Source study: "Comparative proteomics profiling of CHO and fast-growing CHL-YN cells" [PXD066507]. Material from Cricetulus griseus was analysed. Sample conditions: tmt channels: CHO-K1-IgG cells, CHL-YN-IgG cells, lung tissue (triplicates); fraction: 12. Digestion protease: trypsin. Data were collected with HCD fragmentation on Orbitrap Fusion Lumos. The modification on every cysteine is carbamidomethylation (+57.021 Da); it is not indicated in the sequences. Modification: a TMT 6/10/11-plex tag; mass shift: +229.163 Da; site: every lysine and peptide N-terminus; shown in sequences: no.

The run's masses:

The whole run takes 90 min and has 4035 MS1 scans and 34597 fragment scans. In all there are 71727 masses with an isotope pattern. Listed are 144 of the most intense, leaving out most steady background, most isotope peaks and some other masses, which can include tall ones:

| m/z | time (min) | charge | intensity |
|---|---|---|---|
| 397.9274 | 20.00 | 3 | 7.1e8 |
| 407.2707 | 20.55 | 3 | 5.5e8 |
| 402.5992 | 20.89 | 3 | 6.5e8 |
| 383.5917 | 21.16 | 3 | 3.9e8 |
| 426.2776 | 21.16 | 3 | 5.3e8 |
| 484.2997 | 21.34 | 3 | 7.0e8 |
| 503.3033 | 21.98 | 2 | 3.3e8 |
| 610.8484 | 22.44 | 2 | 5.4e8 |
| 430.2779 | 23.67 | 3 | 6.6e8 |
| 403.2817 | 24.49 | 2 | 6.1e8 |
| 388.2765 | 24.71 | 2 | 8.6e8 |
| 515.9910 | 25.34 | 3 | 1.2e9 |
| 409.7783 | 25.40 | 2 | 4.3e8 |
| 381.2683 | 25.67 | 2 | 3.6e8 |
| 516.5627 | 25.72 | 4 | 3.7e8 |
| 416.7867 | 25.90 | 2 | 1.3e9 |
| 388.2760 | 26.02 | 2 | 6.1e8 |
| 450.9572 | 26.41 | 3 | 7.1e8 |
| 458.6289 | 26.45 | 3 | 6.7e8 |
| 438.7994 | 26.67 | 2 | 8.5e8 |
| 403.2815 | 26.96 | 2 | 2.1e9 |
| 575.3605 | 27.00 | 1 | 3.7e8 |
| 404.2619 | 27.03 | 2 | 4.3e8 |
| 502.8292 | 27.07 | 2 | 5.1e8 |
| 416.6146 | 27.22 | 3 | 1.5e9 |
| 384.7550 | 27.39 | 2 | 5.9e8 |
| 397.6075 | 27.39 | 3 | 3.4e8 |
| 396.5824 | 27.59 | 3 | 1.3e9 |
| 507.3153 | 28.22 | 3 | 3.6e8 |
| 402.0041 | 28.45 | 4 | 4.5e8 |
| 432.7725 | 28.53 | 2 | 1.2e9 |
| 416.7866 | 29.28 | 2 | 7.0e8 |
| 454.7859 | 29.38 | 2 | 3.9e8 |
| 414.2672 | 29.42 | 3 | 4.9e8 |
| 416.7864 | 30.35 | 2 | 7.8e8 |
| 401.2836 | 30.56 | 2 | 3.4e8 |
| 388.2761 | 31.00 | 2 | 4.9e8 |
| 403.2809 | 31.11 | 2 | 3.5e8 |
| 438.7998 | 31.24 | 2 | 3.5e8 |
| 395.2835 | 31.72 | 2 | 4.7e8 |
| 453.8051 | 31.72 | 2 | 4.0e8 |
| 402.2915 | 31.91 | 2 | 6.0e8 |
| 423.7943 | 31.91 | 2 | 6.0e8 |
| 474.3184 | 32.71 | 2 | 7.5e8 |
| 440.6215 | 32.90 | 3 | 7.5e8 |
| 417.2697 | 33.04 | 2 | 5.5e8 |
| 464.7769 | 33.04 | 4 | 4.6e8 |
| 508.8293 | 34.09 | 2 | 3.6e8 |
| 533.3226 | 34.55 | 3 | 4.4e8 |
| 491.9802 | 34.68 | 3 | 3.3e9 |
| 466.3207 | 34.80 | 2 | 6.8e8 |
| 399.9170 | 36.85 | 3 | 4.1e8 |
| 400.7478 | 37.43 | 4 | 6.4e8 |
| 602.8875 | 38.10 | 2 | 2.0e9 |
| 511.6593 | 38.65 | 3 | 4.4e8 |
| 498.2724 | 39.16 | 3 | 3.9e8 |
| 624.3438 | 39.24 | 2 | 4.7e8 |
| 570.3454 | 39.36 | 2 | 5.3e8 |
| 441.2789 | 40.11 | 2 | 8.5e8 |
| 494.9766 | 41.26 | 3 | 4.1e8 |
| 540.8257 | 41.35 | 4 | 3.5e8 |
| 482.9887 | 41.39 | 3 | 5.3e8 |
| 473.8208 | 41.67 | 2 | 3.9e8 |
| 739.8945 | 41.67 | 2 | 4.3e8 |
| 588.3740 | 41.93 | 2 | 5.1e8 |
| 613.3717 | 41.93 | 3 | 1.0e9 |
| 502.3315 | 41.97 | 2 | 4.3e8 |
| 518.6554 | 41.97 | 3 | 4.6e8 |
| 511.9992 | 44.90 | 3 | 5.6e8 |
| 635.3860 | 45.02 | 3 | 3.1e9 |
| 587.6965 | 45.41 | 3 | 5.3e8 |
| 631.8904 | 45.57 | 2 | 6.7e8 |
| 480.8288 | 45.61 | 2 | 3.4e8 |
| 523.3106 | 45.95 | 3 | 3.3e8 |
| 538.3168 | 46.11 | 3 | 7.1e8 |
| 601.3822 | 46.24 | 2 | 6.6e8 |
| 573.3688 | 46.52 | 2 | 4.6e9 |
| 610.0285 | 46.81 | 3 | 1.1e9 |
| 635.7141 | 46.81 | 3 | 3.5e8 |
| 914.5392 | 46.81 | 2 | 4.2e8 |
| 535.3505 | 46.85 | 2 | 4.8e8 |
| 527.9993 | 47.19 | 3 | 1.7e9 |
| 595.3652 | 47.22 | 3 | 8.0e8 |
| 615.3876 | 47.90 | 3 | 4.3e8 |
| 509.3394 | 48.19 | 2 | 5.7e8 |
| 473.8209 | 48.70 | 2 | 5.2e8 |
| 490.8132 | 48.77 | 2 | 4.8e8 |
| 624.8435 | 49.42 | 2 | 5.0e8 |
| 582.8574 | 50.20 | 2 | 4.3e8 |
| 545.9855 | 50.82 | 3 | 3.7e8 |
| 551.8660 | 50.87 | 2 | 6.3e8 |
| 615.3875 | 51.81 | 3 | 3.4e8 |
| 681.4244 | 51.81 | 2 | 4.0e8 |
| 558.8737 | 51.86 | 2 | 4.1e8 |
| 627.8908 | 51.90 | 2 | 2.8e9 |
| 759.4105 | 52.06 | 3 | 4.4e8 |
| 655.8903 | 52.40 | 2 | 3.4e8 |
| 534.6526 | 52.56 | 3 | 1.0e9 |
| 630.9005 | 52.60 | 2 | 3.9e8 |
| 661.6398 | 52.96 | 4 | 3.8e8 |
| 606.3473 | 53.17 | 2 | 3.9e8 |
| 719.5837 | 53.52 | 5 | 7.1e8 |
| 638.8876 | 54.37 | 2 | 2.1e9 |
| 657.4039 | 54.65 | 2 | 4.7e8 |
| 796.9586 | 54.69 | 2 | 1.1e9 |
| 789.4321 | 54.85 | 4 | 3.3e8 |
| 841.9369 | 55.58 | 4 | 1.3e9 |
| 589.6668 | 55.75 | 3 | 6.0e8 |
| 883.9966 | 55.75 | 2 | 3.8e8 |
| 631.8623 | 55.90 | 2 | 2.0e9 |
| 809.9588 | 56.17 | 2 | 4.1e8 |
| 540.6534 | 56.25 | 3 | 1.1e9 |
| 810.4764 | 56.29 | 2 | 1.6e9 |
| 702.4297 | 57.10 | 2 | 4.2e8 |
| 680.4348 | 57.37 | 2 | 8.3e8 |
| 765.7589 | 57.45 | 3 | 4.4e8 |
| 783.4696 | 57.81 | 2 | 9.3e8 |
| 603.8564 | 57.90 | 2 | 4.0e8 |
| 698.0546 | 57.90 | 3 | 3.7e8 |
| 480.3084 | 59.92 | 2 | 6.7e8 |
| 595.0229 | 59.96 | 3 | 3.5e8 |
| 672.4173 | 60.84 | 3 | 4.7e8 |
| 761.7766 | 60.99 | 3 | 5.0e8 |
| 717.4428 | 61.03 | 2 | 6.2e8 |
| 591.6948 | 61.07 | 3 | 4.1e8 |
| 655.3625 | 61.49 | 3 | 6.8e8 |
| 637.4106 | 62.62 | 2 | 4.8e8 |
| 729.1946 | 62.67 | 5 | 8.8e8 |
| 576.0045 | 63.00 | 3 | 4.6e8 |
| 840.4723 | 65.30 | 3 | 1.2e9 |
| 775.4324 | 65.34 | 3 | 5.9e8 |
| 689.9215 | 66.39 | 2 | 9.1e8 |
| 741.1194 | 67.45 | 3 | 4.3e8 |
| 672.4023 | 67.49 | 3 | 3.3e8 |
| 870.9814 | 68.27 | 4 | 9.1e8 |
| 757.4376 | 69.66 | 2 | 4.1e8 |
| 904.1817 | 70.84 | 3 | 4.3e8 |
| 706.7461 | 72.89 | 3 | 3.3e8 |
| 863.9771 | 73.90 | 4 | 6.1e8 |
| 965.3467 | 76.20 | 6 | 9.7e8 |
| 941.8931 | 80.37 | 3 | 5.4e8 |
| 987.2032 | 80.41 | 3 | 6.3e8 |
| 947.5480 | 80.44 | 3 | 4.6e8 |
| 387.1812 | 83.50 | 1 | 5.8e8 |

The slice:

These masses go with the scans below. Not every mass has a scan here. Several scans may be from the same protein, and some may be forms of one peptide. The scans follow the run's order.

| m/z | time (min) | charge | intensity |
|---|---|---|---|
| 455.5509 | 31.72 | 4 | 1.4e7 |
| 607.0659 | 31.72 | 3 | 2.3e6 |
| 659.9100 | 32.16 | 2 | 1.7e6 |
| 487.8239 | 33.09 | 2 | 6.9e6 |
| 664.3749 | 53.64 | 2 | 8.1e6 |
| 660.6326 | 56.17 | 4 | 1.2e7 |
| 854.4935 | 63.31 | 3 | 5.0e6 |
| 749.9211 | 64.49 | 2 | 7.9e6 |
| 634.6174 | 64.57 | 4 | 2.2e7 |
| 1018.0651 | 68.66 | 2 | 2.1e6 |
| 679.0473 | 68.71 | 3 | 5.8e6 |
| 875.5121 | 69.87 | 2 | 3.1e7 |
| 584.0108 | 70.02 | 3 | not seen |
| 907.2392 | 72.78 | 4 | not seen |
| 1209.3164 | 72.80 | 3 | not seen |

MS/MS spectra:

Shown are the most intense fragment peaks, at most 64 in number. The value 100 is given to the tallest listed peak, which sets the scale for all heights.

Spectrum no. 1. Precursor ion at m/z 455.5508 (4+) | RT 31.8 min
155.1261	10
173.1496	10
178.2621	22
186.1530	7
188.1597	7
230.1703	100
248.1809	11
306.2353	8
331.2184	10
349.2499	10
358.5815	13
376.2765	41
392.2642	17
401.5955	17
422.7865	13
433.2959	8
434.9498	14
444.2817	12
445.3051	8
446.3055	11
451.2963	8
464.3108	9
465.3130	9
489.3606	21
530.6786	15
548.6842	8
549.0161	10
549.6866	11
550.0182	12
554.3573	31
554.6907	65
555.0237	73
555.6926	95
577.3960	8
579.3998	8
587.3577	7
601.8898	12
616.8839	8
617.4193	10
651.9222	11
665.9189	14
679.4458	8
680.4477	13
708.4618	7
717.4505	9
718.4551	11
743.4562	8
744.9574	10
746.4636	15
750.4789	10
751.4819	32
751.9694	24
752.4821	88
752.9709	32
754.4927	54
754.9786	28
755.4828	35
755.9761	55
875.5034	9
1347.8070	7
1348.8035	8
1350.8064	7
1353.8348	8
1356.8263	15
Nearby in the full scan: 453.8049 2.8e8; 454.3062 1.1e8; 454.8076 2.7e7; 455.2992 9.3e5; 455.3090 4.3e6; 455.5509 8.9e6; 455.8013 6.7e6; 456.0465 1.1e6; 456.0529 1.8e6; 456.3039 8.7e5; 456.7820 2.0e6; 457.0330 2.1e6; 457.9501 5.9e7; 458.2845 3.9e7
Peak annotations:
  376.2765 y1 +K
  489.3606 y2 +L
  617.4193 y3 +Q
  746.4636 y4 +E
  875.5034 y5 +E
  616.8839 y6++ +K
  358.5815 b3+++ +KKE
  601.8898 b4++ +E
  401.5955 b4+++
  665.9189 b5++ +Q
  444.2817 b5+++
  451.2963 prec-NH3++++
  230.1703 tag ion
Potential peptides:
1. KKEEQLK, probability 0.90
From: Splicing factor 3B subunit 6 (Sf3b6, G3GZP1)

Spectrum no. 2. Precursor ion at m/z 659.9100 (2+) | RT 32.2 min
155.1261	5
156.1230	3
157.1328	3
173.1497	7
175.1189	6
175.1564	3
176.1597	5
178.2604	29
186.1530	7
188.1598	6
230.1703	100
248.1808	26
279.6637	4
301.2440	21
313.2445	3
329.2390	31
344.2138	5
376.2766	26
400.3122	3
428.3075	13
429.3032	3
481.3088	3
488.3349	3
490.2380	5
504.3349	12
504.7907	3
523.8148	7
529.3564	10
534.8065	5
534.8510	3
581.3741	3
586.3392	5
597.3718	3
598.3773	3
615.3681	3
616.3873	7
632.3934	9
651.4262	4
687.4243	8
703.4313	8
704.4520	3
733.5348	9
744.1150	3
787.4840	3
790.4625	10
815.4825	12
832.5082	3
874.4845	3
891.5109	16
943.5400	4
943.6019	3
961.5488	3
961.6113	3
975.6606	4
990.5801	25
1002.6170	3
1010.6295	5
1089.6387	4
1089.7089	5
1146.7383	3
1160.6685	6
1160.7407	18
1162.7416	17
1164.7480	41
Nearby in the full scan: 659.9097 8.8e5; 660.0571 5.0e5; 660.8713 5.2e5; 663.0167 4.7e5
Peak annotations:
  376.2766 y1 +K
  504.3349 y2 +Q
  632.3934 y3 +Q
  703.4313 y4 +A
  790.4625 y5 +S
  891.5109 y6 +T
  990.5801 y7 +V
  329.2390 b1 +V
  428.3075 b2 +V
  529.3564 b3 +T
  616.3873 b4 +S
  687.4243 b5 +A
  815.4825 b6 +Q
  943.5400 b7 +Q
  615.3681 y3-NH3
  874.4845 y6-NH3
  598.3773 b4-H2O
  301.2440 a1
  400.3122 a2
  787.4840 a6
  230.1703 tag ion
Potential peptides:
1. VVTSAQQK, probability 0.99
From: Centrosomal protein POC5 (Poc5, A0A8C2MAL3)

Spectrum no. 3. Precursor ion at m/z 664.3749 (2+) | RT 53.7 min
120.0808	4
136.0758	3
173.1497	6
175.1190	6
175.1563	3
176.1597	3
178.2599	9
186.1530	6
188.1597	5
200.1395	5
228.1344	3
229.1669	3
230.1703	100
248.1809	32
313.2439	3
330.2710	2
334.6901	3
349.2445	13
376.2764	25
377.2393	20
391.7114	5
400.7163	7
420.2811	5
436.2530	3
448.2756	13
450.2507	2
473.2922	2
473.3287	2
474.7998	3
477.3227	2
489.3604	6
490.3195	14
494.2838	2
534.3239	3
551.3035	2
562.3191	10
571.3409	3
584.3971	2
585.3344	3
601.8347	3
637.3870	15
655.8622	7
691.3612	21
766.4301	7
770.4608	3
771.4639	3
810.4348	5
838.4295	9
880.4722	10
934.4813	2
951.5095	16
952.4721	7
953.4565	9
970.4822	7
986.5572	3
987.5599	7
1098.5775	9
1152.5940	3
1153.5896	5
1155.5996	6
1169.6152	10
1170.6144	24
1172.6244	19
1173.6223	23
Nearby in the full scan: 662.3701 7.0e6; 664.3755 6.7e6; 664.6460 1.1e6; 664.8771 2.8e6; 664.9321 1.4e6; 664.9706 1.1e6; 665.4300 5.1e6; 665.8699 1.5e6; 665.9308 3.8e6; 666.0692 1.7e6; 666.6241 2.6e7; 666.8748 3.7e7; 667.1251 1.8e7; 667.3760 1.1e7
Peak annotations:
  376.2764 y1 +K
  490.3195 y2 +N
  637.3870 y3 +F
  766.4301 y4 +E
  880.4722 y5 +N
  951.5095 y6 +A
  377.2393 b1 +F
  448.2756 b2 +A
  562.3191 b3 +N
  691.3612 b4 +E
  838.4295 b5 +F
  952.4721 b6 +N
  473.2922 y2-NH3
  934.4813 y6-NH3
  349.2445 a1
  420.2811 a2
  534.3239 a3
  810.4348 a5
  655.8622 prec-NH3++
  120.0808 F immonium
  230.1703 tag ion
Potential peptides:
1. FANEFNK, probability 0.99
From: Biphenyl hydrolase like (Bphl, G3IEG5)

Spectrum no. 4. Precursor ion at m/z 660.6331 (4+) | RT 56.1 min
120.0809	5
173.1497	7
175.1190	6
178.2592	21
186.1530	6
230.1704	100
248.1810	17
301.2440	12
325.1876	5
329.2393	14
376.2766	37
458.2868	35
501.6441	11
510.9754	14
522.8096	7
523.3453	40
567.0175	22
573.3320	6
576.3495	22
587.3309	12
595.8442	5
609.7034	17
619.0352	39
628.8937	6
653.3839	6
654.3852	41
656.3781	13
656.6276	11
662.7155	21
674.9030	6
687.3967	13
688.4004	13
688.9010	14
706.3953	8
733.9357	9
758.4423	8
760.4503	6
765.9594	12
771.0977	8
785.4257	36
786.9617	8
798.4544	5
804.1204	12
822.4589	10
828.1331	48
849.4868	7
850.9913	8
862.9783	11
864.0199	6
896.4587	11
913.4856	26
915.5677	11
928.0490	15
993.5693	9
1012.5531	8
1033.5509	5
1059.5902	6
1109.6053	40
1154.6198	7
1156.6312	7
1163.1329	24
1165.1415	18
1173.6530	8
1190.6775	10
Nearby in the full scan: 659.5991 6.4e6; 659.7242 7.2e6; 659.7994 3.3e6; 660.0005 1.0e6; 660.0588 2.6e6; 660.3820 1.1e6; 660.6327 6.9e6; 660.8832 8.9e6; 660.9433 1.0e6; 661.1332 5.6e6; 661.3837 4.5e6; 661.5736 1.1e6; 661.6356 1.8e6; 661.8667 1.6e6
Peak annotations:
  376.2766 y1 +K
  523.3453 y2 +F
  654.3852 y3 +M
  785.4257 y4 +M
  913.4856 y5 +Q
  1012.5531 y6 +V
  1109.6053 y7 +P
  733.9357 y8++ +K
  798.4544 y9++ +E
  862.9783 y10++ +E
  771.0977 y13+++ +NKD
  329.2393 b1 +V
  915.5677 b4 +NKD
  458.2868 b4++
  522.8096 b5++ +E
  1173.6530 b6 +E
  587.3309 b6++
  765.9594 b7++ +K
  510.9754 b7+++
  864.0199 b9++ +PV
  576.3495 b9+++
  928.0490 b10++ +Q
  619.0352 b10+++
  993.5693 b11++ +M
  662.7155 b11+++
  706.3953 b12+++ +M
  896.4587 y5-NH3
  1156.6312 b6-NH3
  301.2440 a1
  656.3781 prec-NH3++++
  325.1876 int. PVQ
  120.0809 F immonium
  230.1704 tag ion
  656.6276 prec-NH3++++ isotope
Potential peptides:
1. VNKDEEKPVQMMFK, probability 0.99
From: Serpin B6 (LOC100760352, A0A8C2M7B0)

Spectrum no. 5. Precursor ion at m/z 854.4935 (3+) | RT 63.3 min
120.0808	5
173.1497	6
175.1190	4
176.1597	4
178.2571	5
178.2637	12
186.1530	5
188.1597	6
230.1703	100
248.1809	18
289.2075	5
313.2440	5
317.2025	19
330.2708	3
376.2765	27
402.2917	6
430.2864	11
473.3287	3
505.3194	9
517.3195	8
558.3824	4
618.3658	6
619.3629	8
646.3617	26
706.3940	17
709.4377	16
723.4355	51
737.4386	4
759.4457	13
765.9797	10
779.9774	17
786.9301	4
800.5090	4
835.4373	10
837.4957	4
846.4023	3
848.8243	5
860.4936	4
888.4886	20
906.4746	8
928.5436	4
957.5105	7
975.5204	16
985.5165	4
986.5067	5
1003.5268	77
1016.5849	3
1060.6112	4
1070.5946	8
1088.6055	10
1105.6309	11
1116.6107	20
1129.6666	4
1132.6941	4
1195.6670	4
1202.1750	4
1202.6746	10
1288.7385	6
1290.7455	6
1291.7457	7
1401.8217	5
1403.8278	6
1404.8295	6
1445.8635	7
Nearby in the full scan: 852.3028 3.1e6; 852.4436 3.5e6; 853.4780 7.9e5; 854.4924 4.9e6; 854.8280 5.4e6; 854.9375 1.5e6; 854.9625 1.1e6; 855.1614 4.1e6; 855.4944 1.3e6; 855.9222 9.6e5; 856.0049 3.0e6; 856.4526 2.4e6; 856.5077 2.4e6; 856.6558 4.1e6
Peak annotations:
  376.2765 y1 +K
  505.3194 y2 +E
  619.3629 y3 +N
  706.3940 y4 +S
  835.4373 y5 +E
  906.4746 y6 +A
  1003.5268 y7 +P
  1116.6107 y8 +L
  737.4386 y9++ +K
  837.4957 y11++ +SL
  317.2025 b1 +S
  430.2864 b2 +L
  517.3195 b3 +S
  646.3617 b4 +E
  759.4457 b5 +L
  888.4886 b6 +E
  975.5204 b7 +S
  1088.6055 b8 +L
  1445.8635 b9 +K
  723.4355 b9++
  779.9774 b10++ +L
  928.5436 b13++ +PAE
  985.5165 y7-H2O
  986.5067 y7-NH3
  957.5105 b7-H2O
  1070.5946 b8-H2O
  289.2075 a1
  402.2917 a2
  618.3658 a4
  860.4936 a6
  1060.6112 a8
  848.8243 prec-NH3+++
  558.3824 int. SLK
  230.1703 tag ion
Potential peptides:
1. SLSELESLKLPAESNEK, probability 0.99
From: Oxysterol-binding protein (A0A8C2QMY1)

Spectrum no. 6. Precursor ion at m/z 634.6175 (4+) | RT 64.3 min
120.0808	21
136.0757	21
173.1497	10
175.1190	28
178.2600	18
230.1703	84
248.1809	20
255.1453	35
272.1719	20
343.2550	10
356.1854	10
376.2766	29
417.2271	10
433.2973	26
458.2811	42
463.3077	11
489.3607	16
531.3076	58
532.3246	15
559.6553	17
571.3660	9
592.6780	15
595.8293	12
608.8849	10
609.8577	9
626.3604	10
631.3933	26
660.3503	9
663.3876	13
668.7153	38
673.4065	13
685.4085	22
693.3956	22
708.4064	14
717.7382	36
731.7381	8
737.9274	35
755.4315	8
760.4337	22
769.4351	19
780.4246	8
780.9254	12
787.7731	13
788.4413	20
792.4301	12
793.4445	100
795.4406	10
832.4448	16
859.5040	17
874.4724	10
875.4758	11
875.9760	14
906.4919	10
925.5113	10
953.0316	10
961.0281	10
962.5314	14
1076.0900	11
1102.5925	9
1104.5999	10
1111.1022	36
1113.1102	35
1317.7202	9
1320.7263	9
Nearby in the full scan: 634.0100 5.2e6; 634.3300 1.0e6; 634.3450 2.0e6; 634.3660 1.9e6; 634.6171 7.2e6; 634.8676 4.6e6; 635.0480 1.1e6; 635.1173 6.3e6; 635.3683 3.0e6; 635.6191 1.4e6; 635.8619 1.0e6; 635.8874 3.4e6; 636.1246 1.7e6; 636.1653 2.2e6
Peak annotations:
  175.1190 y1 +R
  272.1719 y2 +P
  532.3246 y4 +FL
  631.3933 y5 +V
  760.4337 y6 +E
  859.5040 y7 +V
  608.8849 y8++ +K
  673.4065 y9++ +E
  737.9274 y10++ +E
  795.4406 y11++ +D
  693.3956 y13+++ +KM
  731.7381 y14+++ +D
  343.2550 b1 +L
  458.2811 b2 +D
  531.3076 b5++ +KMD
  595.8293 b6++ +E
  660.3503 b7++ +E
  559.6553 b8+++ +K
  592.6780 b9+++ +V
  953.0316 b10++ +E
  668.7153 b11+++ +V
  717.7382 b12+++ +F
  755.4315 b13+++ +L
  255.1453 y2-NH3
  120.0808 F immonium
  230.1703 tag ion
Potential peptides:
1. LDKMDEEKVEVFLPR, probability 0.99
From: Serpin B6 (LOC100760352, A0A8C2M7B0)

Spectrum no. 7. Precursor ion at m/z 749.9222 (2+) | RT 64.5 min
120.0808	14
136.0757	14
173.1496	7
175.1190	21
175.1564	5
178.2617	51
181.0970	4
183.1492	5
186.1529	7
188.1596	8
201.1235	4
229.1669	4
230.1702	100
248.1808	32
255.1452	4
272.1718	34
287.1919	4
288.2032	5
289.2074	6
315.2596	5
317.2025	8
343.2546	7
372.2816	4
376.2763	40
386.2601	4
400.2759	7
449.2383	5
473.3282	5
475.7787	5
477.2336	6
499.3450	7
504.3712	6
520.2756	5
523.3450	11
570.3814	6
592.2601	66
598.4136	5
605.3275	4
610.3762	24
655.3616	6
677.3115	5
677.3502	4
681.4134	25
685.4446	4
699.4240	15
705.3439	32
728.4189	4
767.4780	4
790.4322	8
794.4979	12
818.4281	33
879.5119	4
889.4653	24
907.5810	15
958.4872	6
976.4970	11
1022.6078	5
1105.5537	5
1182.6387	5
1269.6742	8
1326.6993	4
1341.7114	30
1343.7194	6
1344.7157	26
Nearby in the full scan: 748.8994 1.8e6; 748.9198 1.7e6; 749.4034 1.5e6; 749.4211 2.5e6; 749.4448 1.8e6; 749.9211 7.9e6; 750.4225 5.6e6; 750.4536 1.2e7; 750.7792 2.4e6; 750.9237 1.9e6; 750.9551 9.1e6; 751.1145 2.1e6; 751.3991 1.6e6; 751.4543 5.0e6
Peak annotations:
  376.2763 y1 +K
  523.3450 y2 +F
  610.3762 y3 +S
  681.4134 y4 +A
  794.4979 y5 +L
  907.5810 y6 +L
  1022.6078 y7 +D
  1182.6387 y8 +C
  317.2025 b1 +S
  477.2336 b2 +C
  592.2601 b3 +D
  705.3439 b4 +L
  818.4281 b5 +L
  889.4653 b6 +A
  976.4970 b7 +S
  958.4872 b7-H2O
  1105.5537 b8-H2O
  289.2074 a1
  449.2383 a2
  677.3502 a4
  790.4322 a5
  120.0808 F immonium
  230.1702 tag ion
Potential peptides:
1. SCDLLASFK, probability 0.99
From: Serpin B6 (LOC100760352, A0A8C2M7B0)

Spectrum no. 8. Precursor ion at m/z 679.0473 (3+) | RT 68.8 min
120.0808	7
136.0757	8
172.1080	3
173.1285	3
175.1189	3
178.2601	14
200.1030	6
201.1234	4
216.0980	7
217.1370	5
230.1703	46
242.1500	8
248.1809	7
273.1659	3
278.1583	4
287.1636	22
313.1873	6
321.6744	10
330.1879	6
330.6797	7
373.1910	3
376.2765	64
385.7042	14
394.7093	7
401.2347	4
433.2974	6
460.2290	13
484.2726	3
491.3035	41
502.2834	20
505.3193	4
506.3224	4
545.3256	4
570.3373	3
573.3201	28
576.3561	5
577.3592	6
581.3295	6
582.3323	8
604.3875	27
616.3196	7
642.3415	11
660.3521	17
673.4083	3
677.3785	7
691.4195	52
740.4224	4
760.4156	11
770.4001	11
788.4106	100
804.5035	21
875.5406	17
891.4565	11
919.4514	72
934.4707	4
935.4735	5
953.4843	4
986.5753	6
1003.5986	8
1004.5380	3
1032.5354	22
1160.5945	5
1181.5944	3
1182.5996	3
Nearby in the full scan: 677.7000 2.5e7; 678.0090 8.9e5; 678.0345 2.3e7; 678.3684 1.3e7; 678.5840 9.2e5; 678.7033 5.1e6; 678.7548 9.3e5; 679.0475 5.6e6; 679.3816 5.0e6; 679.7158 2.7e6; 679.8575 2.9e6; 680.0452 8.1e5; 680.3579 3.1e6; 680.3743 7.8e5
Peak annotations:
  376.2765 y1 +K
  491.3035 y2 +D
  604.3875 y3 +L
  691.4195 y4 +S
  804.5035 y5 +L
  875.5406 y6 +A
  1003.5986 y7 +Q
  401.2347 b2 +GN
  502.2834 b3 +T
  573.3201 b4 +A
  660.3521 b5 +S
  788.4106 b6 +Q
  919.4514 b7 +M
  1032.5354 b8 +I
  1160.5945 b9 +Q
  673.4083 y4-H2O
  986.5753 y7-NH3
  484.2726 b3-H2O
  642.3415 b5-H2O
  770.4001 b6-H2O
  545.3256 a4
  760.4156 a6
  891.4565 a7
  1004.5380 a8
  172.1080 int. QA-CO
  173.1285 int. LS-CO
  200.1030 int. QA
  201.1234 int. LS
  216.0980 int. NT
  242.1500 int. IQ
  313.1873 int. IQA
  373.1910 int. QMI
  230.1703 tag ion
Potential peptides:
1. GNTASQMIQALSLDK, probability 0.99
From: Serpin B6 (LOC100760352, A0A8C2M7B0)

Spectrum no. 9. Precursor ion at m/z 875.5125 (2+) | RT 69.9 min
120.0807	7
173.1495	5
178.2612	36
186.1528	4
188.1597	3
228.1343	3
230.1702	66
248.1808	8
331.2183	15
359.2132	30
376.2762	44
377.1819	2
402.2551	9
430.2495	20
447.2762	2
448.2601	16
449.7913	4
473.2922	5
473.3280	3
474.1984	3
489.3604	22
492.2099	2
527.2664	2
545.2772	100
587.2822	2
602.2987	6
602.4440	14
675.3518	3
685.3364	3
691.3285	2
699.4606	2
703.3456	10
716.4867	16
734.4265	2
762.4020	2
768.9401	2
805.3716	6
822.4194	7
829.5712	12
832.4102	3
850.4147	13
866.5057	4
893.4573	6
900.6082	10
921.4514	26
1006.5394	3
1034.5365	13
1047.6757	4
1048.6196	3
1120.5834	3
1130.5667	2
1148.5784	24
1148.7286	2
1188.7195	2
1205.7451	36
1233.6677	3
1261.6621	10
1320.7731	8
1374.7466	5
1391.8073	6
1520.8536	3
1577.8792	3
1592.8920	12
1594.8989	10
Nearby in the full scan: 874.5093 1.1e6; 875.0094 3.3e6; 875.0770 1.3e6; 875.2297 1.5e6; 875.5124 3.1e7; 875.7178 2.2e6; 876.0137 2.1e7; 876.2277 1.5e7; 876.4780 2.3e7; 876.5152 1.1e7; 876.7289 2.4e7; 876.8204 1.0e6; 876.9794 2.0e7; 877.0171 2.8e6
Peak annotations:
  376.2762 y1 +K
  489.3604 y2 +L
  602.4440 y3 +L
  716.4867 y4 +N
  829.5712 y5 +L
  900.6082 y6 +A
  1047.6757 y7 +F
  1148.7286 y8 +T
  1205.7451 y9 +G
  1320.7731 y10 +N[+0.9840]
  1391.8073 y11 +A
  359.2132 b1 +E
  430.2495 b2 +A
  545.2772 b3 +N[+0.9840]
  602.2987 b4 +G
  703.3456 b5 +T
  850.4147 b6 +F
  921.4514 b7 +A
  1034.5365 b8 +L
  1148.5784 b9 +N
  1261.6621 b10 +L
  1374.7466 b11 +L
  699.4606 y4-NH3
  1188.7195 y9-NH3
  527.2664 b3-H2O
  685.3364 b5-H2O
  832.4102 b6-H2O
  1130.5667 b9-H2O
  331.2183 a1
  402.2551 a2
  675.3518 a5
  822.4194 a6
  893.4573 a7
  1006.5394 a8
  1120.5834 a9
  1233.6677 a10
  866.5057 prec-H2O++
  228.1343 int. LN
  377.1819 int. GTFA
  120.0807 F immonium
  230.1702 tag ion
Potential peptides:
1. EAN[+0.9840]GTFALNLLK, probability 0.99
From: Serpin B6 (LOC100760352, A0A8C2M7B0)

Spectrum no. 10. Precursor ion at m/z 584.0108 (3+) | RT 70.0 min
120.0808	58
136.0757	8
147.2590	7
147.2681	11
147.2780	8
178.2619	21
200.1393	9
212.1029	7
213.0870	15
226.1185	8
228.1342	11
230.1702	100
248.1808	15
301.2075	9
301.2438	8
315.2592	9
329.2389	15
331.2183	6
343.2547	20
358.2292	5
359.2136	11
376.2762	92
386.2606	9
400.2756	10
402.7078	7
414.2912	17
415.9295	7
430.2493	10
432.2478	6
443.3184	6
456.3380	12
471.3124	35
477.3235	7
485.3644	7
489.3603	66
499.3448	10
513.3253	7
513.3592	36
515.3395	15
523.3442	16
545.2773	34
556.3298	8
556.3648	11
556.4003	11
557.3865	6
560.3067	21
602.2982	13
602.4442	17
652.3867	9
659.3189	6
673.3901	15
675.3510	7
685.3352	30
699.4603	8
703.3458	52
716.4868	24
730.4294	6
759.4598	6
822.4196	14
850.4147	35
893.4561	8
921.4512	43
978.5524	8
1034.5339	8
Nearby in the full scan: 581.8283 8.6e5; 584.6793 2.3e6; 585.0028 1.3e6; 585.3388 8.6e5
Same neutral mass as scan 9, in a different charge state and at about the same time. The peaks in common include that scan's b5, b6, b7, b8, y1, y2, y3 and y4.
Peak annotations:
  376.2762 y1 +K
  489.3603 y2 +L
  602.4442 y3 +L
  716.4868 y4 +N
  359.2136 b1 +E
  430.2493 b2 +A
  545.2773 b3 +N[+0.9840]
  602.2982 b4 +G
  703.3458 b5 +T
  850.4147 b6 +F
  921.4512 b7 +A
  1034.5339 b8 +L
  699.4603 y4-NH3
  685.3352 b5-H2O
  331.2183 a1
  675.3510 a5
  822.4196 a6
  893.4561 a7
  200.1393 int. LN-CO
  228.1342 int. LN
  120.0808 F immonium
  230.1702 tag ion
Potential peptides:
1. EAN[+0.9840]GTFALNLLK, probability 0.99
From: Serpin B6 (LOC100760352, A0A8C2M7B0)

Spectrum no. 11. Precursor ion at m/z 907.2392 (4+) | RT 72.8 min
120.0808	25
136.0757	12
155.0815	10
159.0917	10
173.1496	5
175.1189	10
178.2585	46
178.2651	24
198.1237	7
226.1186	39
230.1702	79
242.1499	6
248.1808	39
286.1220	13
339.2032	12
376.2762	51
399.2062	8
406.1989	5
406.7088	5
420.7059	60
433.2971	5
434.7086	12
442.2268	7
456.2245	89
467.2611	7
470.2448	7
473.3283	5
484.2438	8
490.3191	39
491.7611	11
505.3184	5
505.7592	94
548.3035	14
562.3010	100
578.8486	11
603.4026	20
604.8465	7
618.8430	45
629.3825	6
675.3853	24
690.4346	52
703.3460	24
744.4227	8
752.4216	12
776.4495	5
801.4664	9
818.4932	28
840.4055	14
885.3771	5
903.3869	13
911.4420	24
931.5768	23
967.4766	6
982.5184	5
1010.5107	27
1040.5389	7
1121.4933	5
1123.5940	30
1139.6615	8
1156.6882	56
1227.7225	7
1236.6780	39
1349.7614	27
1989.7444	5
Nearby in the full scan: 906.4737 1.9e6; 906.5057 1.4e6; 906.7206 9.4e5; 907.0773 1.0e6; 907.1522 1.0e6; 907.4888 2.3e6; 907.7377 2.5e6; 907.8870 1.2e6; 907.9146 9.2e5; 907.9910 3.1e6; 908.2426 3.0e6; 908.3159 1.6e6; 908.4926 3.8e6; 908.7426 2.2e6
Peak annotations:
  376.2762 y1 +K
  490.3191 y2 +N
  603.4026 y3 +L
  690.4346 y4 +S
  818.4932 y5 +Q
  931.5768 y6 +L
  1156.6882 y8 +PQ
  578.8486 y8++
  1227.7225 y9 +A
  703.3460 b5
  840.4055 b6 +H
  420.7059 b6++
  911.4420 b7 +A
  456.2245 b7++
  1010.5107 b8 +V
  505.7592 b8++
  1123.5940 b9 +L
  562.3010 b9++
  1236.6780 b10 +L
  618.8430 b10++
  1349.7614 b11 +L
  675.3853 b11++
  752.4216 b13++ +PG
  801.4664 y5-NH3
  1139.6615 y8-NH3
  982.5184 a8
  155.0815 int. PG
  198.1237 int. PQ-CO
  226.1186 int. PQ
  242.1499 int. QL
  286.1220 int. PGM
  339.2032 int. PQL
  399.2062 int. LPGM
  467.2611 int. PQLQ
  120.0808 F immonium
  230.1702 tag ion
Potential peptides:
1. TGEGEHAVLLLPGMLGSGSTDFAPQLQSLNK, probability 0.99
From: Biphenyl hydrolase like (Bphl, G3IEG5)

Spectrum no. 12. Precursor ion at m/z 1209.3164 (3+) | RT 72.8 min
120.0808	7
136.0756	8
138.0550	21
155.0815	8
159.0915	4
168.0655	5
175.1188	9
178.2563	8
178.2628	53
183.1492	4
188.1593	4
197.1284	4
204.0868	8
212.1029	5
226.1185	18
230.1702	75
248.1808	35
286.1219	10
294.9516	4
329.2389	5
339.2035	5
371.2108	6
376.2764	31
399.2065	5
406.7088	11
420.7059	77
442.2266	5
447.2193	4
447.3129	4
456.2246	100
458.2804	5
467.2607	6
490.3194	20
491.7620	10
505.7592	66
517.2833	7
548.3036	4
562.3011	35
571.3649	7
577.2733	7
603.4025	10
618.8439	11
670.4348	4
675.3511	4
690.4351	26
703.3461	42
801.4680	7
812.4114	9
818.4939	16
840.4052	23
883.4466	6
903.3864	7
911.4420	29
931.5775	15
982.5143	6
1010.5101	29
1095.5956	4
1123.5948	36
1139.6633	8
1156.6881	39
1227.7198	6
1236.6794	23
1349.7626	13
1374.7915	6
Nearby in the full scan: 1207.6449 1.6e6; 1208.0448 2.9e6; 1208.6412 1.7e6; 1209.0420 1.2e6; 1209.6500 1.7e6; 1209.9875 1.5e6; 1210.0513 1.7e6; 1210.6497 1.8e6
The same neutral mass as scan 11, at another charge and at about the same time. The peaks in common include that scan's y1, y2, y3, y4, y5, y6, y8 and y9.
Peak annotations:
  376.2764 y1 +K
  490.3194 y2 +N
  603.4025 y3 +L
  690.4351 y4 +S
  818.4939 y5 +Q
  931.5775 y6 +L
  1156.6881 y8 +PQ
  1227.7198 y9 +A
  1374.7915 y10 +F
  517.2833 b3 +TGE
  703.3461 b5 +GE
  840.4052 b6 +H
  420.7059 b6++
  911.4420 b7 +A
  456.2246 b7++
  1010.5101 b8 +V
  505.7592 b8++
  1123.5948 b9 +L
  562.3011 b9++
  1236.6794 b10 +L
  618.8439 b10++
  1349.7626 b11 +L
  801.4680 y5-NH3
  1139.6633 y8-NH3
  447.2193 b7-H2O++
  675.3511 a5
  812.4114 a6
  883.4466 a7
  982.5143 a8
  1095.5956 a9
  155.0815 int. PG
  226.1185 int. PQ
  286.1219 int. PGM
  339.2035 int. PQL
  399.2065 int. LPGM
  467.2607 int. PQLQ
  120.0808 F immonium
  230.1702 tag ion
Potential peptides:
1. TGEGEHAVLLLPGMLGSGSTDFAPQLQSLNK, probability 0.99
From: Biphenyl hydrolase like (Bphl, G3IEG5)

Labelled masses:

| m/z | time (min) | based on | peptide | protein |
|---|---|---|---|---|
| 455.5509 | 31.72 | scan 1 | KKEEQLK | Sf3b6 |
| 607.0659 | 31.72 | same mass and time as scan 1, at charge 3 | KKEEQLK | Sf3b6 |
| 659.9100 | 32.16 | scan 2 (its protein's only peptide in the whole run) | VVTSAQQK | Poc5 (rests on one peptide) |
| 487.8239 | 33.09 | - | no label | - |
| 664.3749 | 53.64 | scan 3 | FANEFNK | Bphl |
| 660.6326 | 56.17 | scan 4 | VNKDEEKPVQMMFK | Serpin B6 (A0A8C2M7B0) |
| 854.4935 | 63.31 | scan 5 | SLSELESLKLPAESNEK | Oxysterol-binding protein (A0A8C2QMY1) |
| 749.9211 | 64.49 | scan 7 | SCDLLASFK | Serpin B6 (A0A8C2M7B0) |
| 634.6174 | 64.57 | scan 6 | LDKMDEEKVEVFLPR | Serpin B6 (A0A8C2M7B0) |
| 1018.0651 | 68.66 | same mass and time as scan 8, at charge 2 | GNTASQMIQALSLDK | Serpin B6 (A0A8C2M7B0) |
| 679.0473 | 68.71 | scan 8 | GNTASQMIQALSLDK | Serpin B6 (A0A8C2M7B0) |
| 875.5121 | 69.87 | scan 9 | EAN[+0.9840]GTFALNLLK | Serpin B6 (A0A8C2M7B0) |
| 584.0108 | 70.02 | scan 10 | EAN[+0.9840]GTFALNLLK | Serpin B6 (A0A8C2M7B0) |
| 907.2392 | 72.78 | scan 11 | TGEGEHAVLLLPGMLGSGSTDFAPQLQSLNK | Bphl |
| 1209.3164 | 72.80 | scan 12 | TGEGEHAVLLLPGMLGSGSTDFAPQLQSLNK | Bphl |

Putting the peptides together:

- Scans 3, 11 and 12: 2 peptides of Biphenyl hydrolase like (Bphl, G3IEG5). These scans cover residues 56-86 and 278-284 of its 291 residues.
- Scans 4, 6, 7, 8, 9 and 10: 5 peptides of Serpin B6 (LOC100760352, A0A8C2M7B0). These scans cover residues 27-38, 68-82, 122-130, 212-225 and 282-296 of its 399 residues.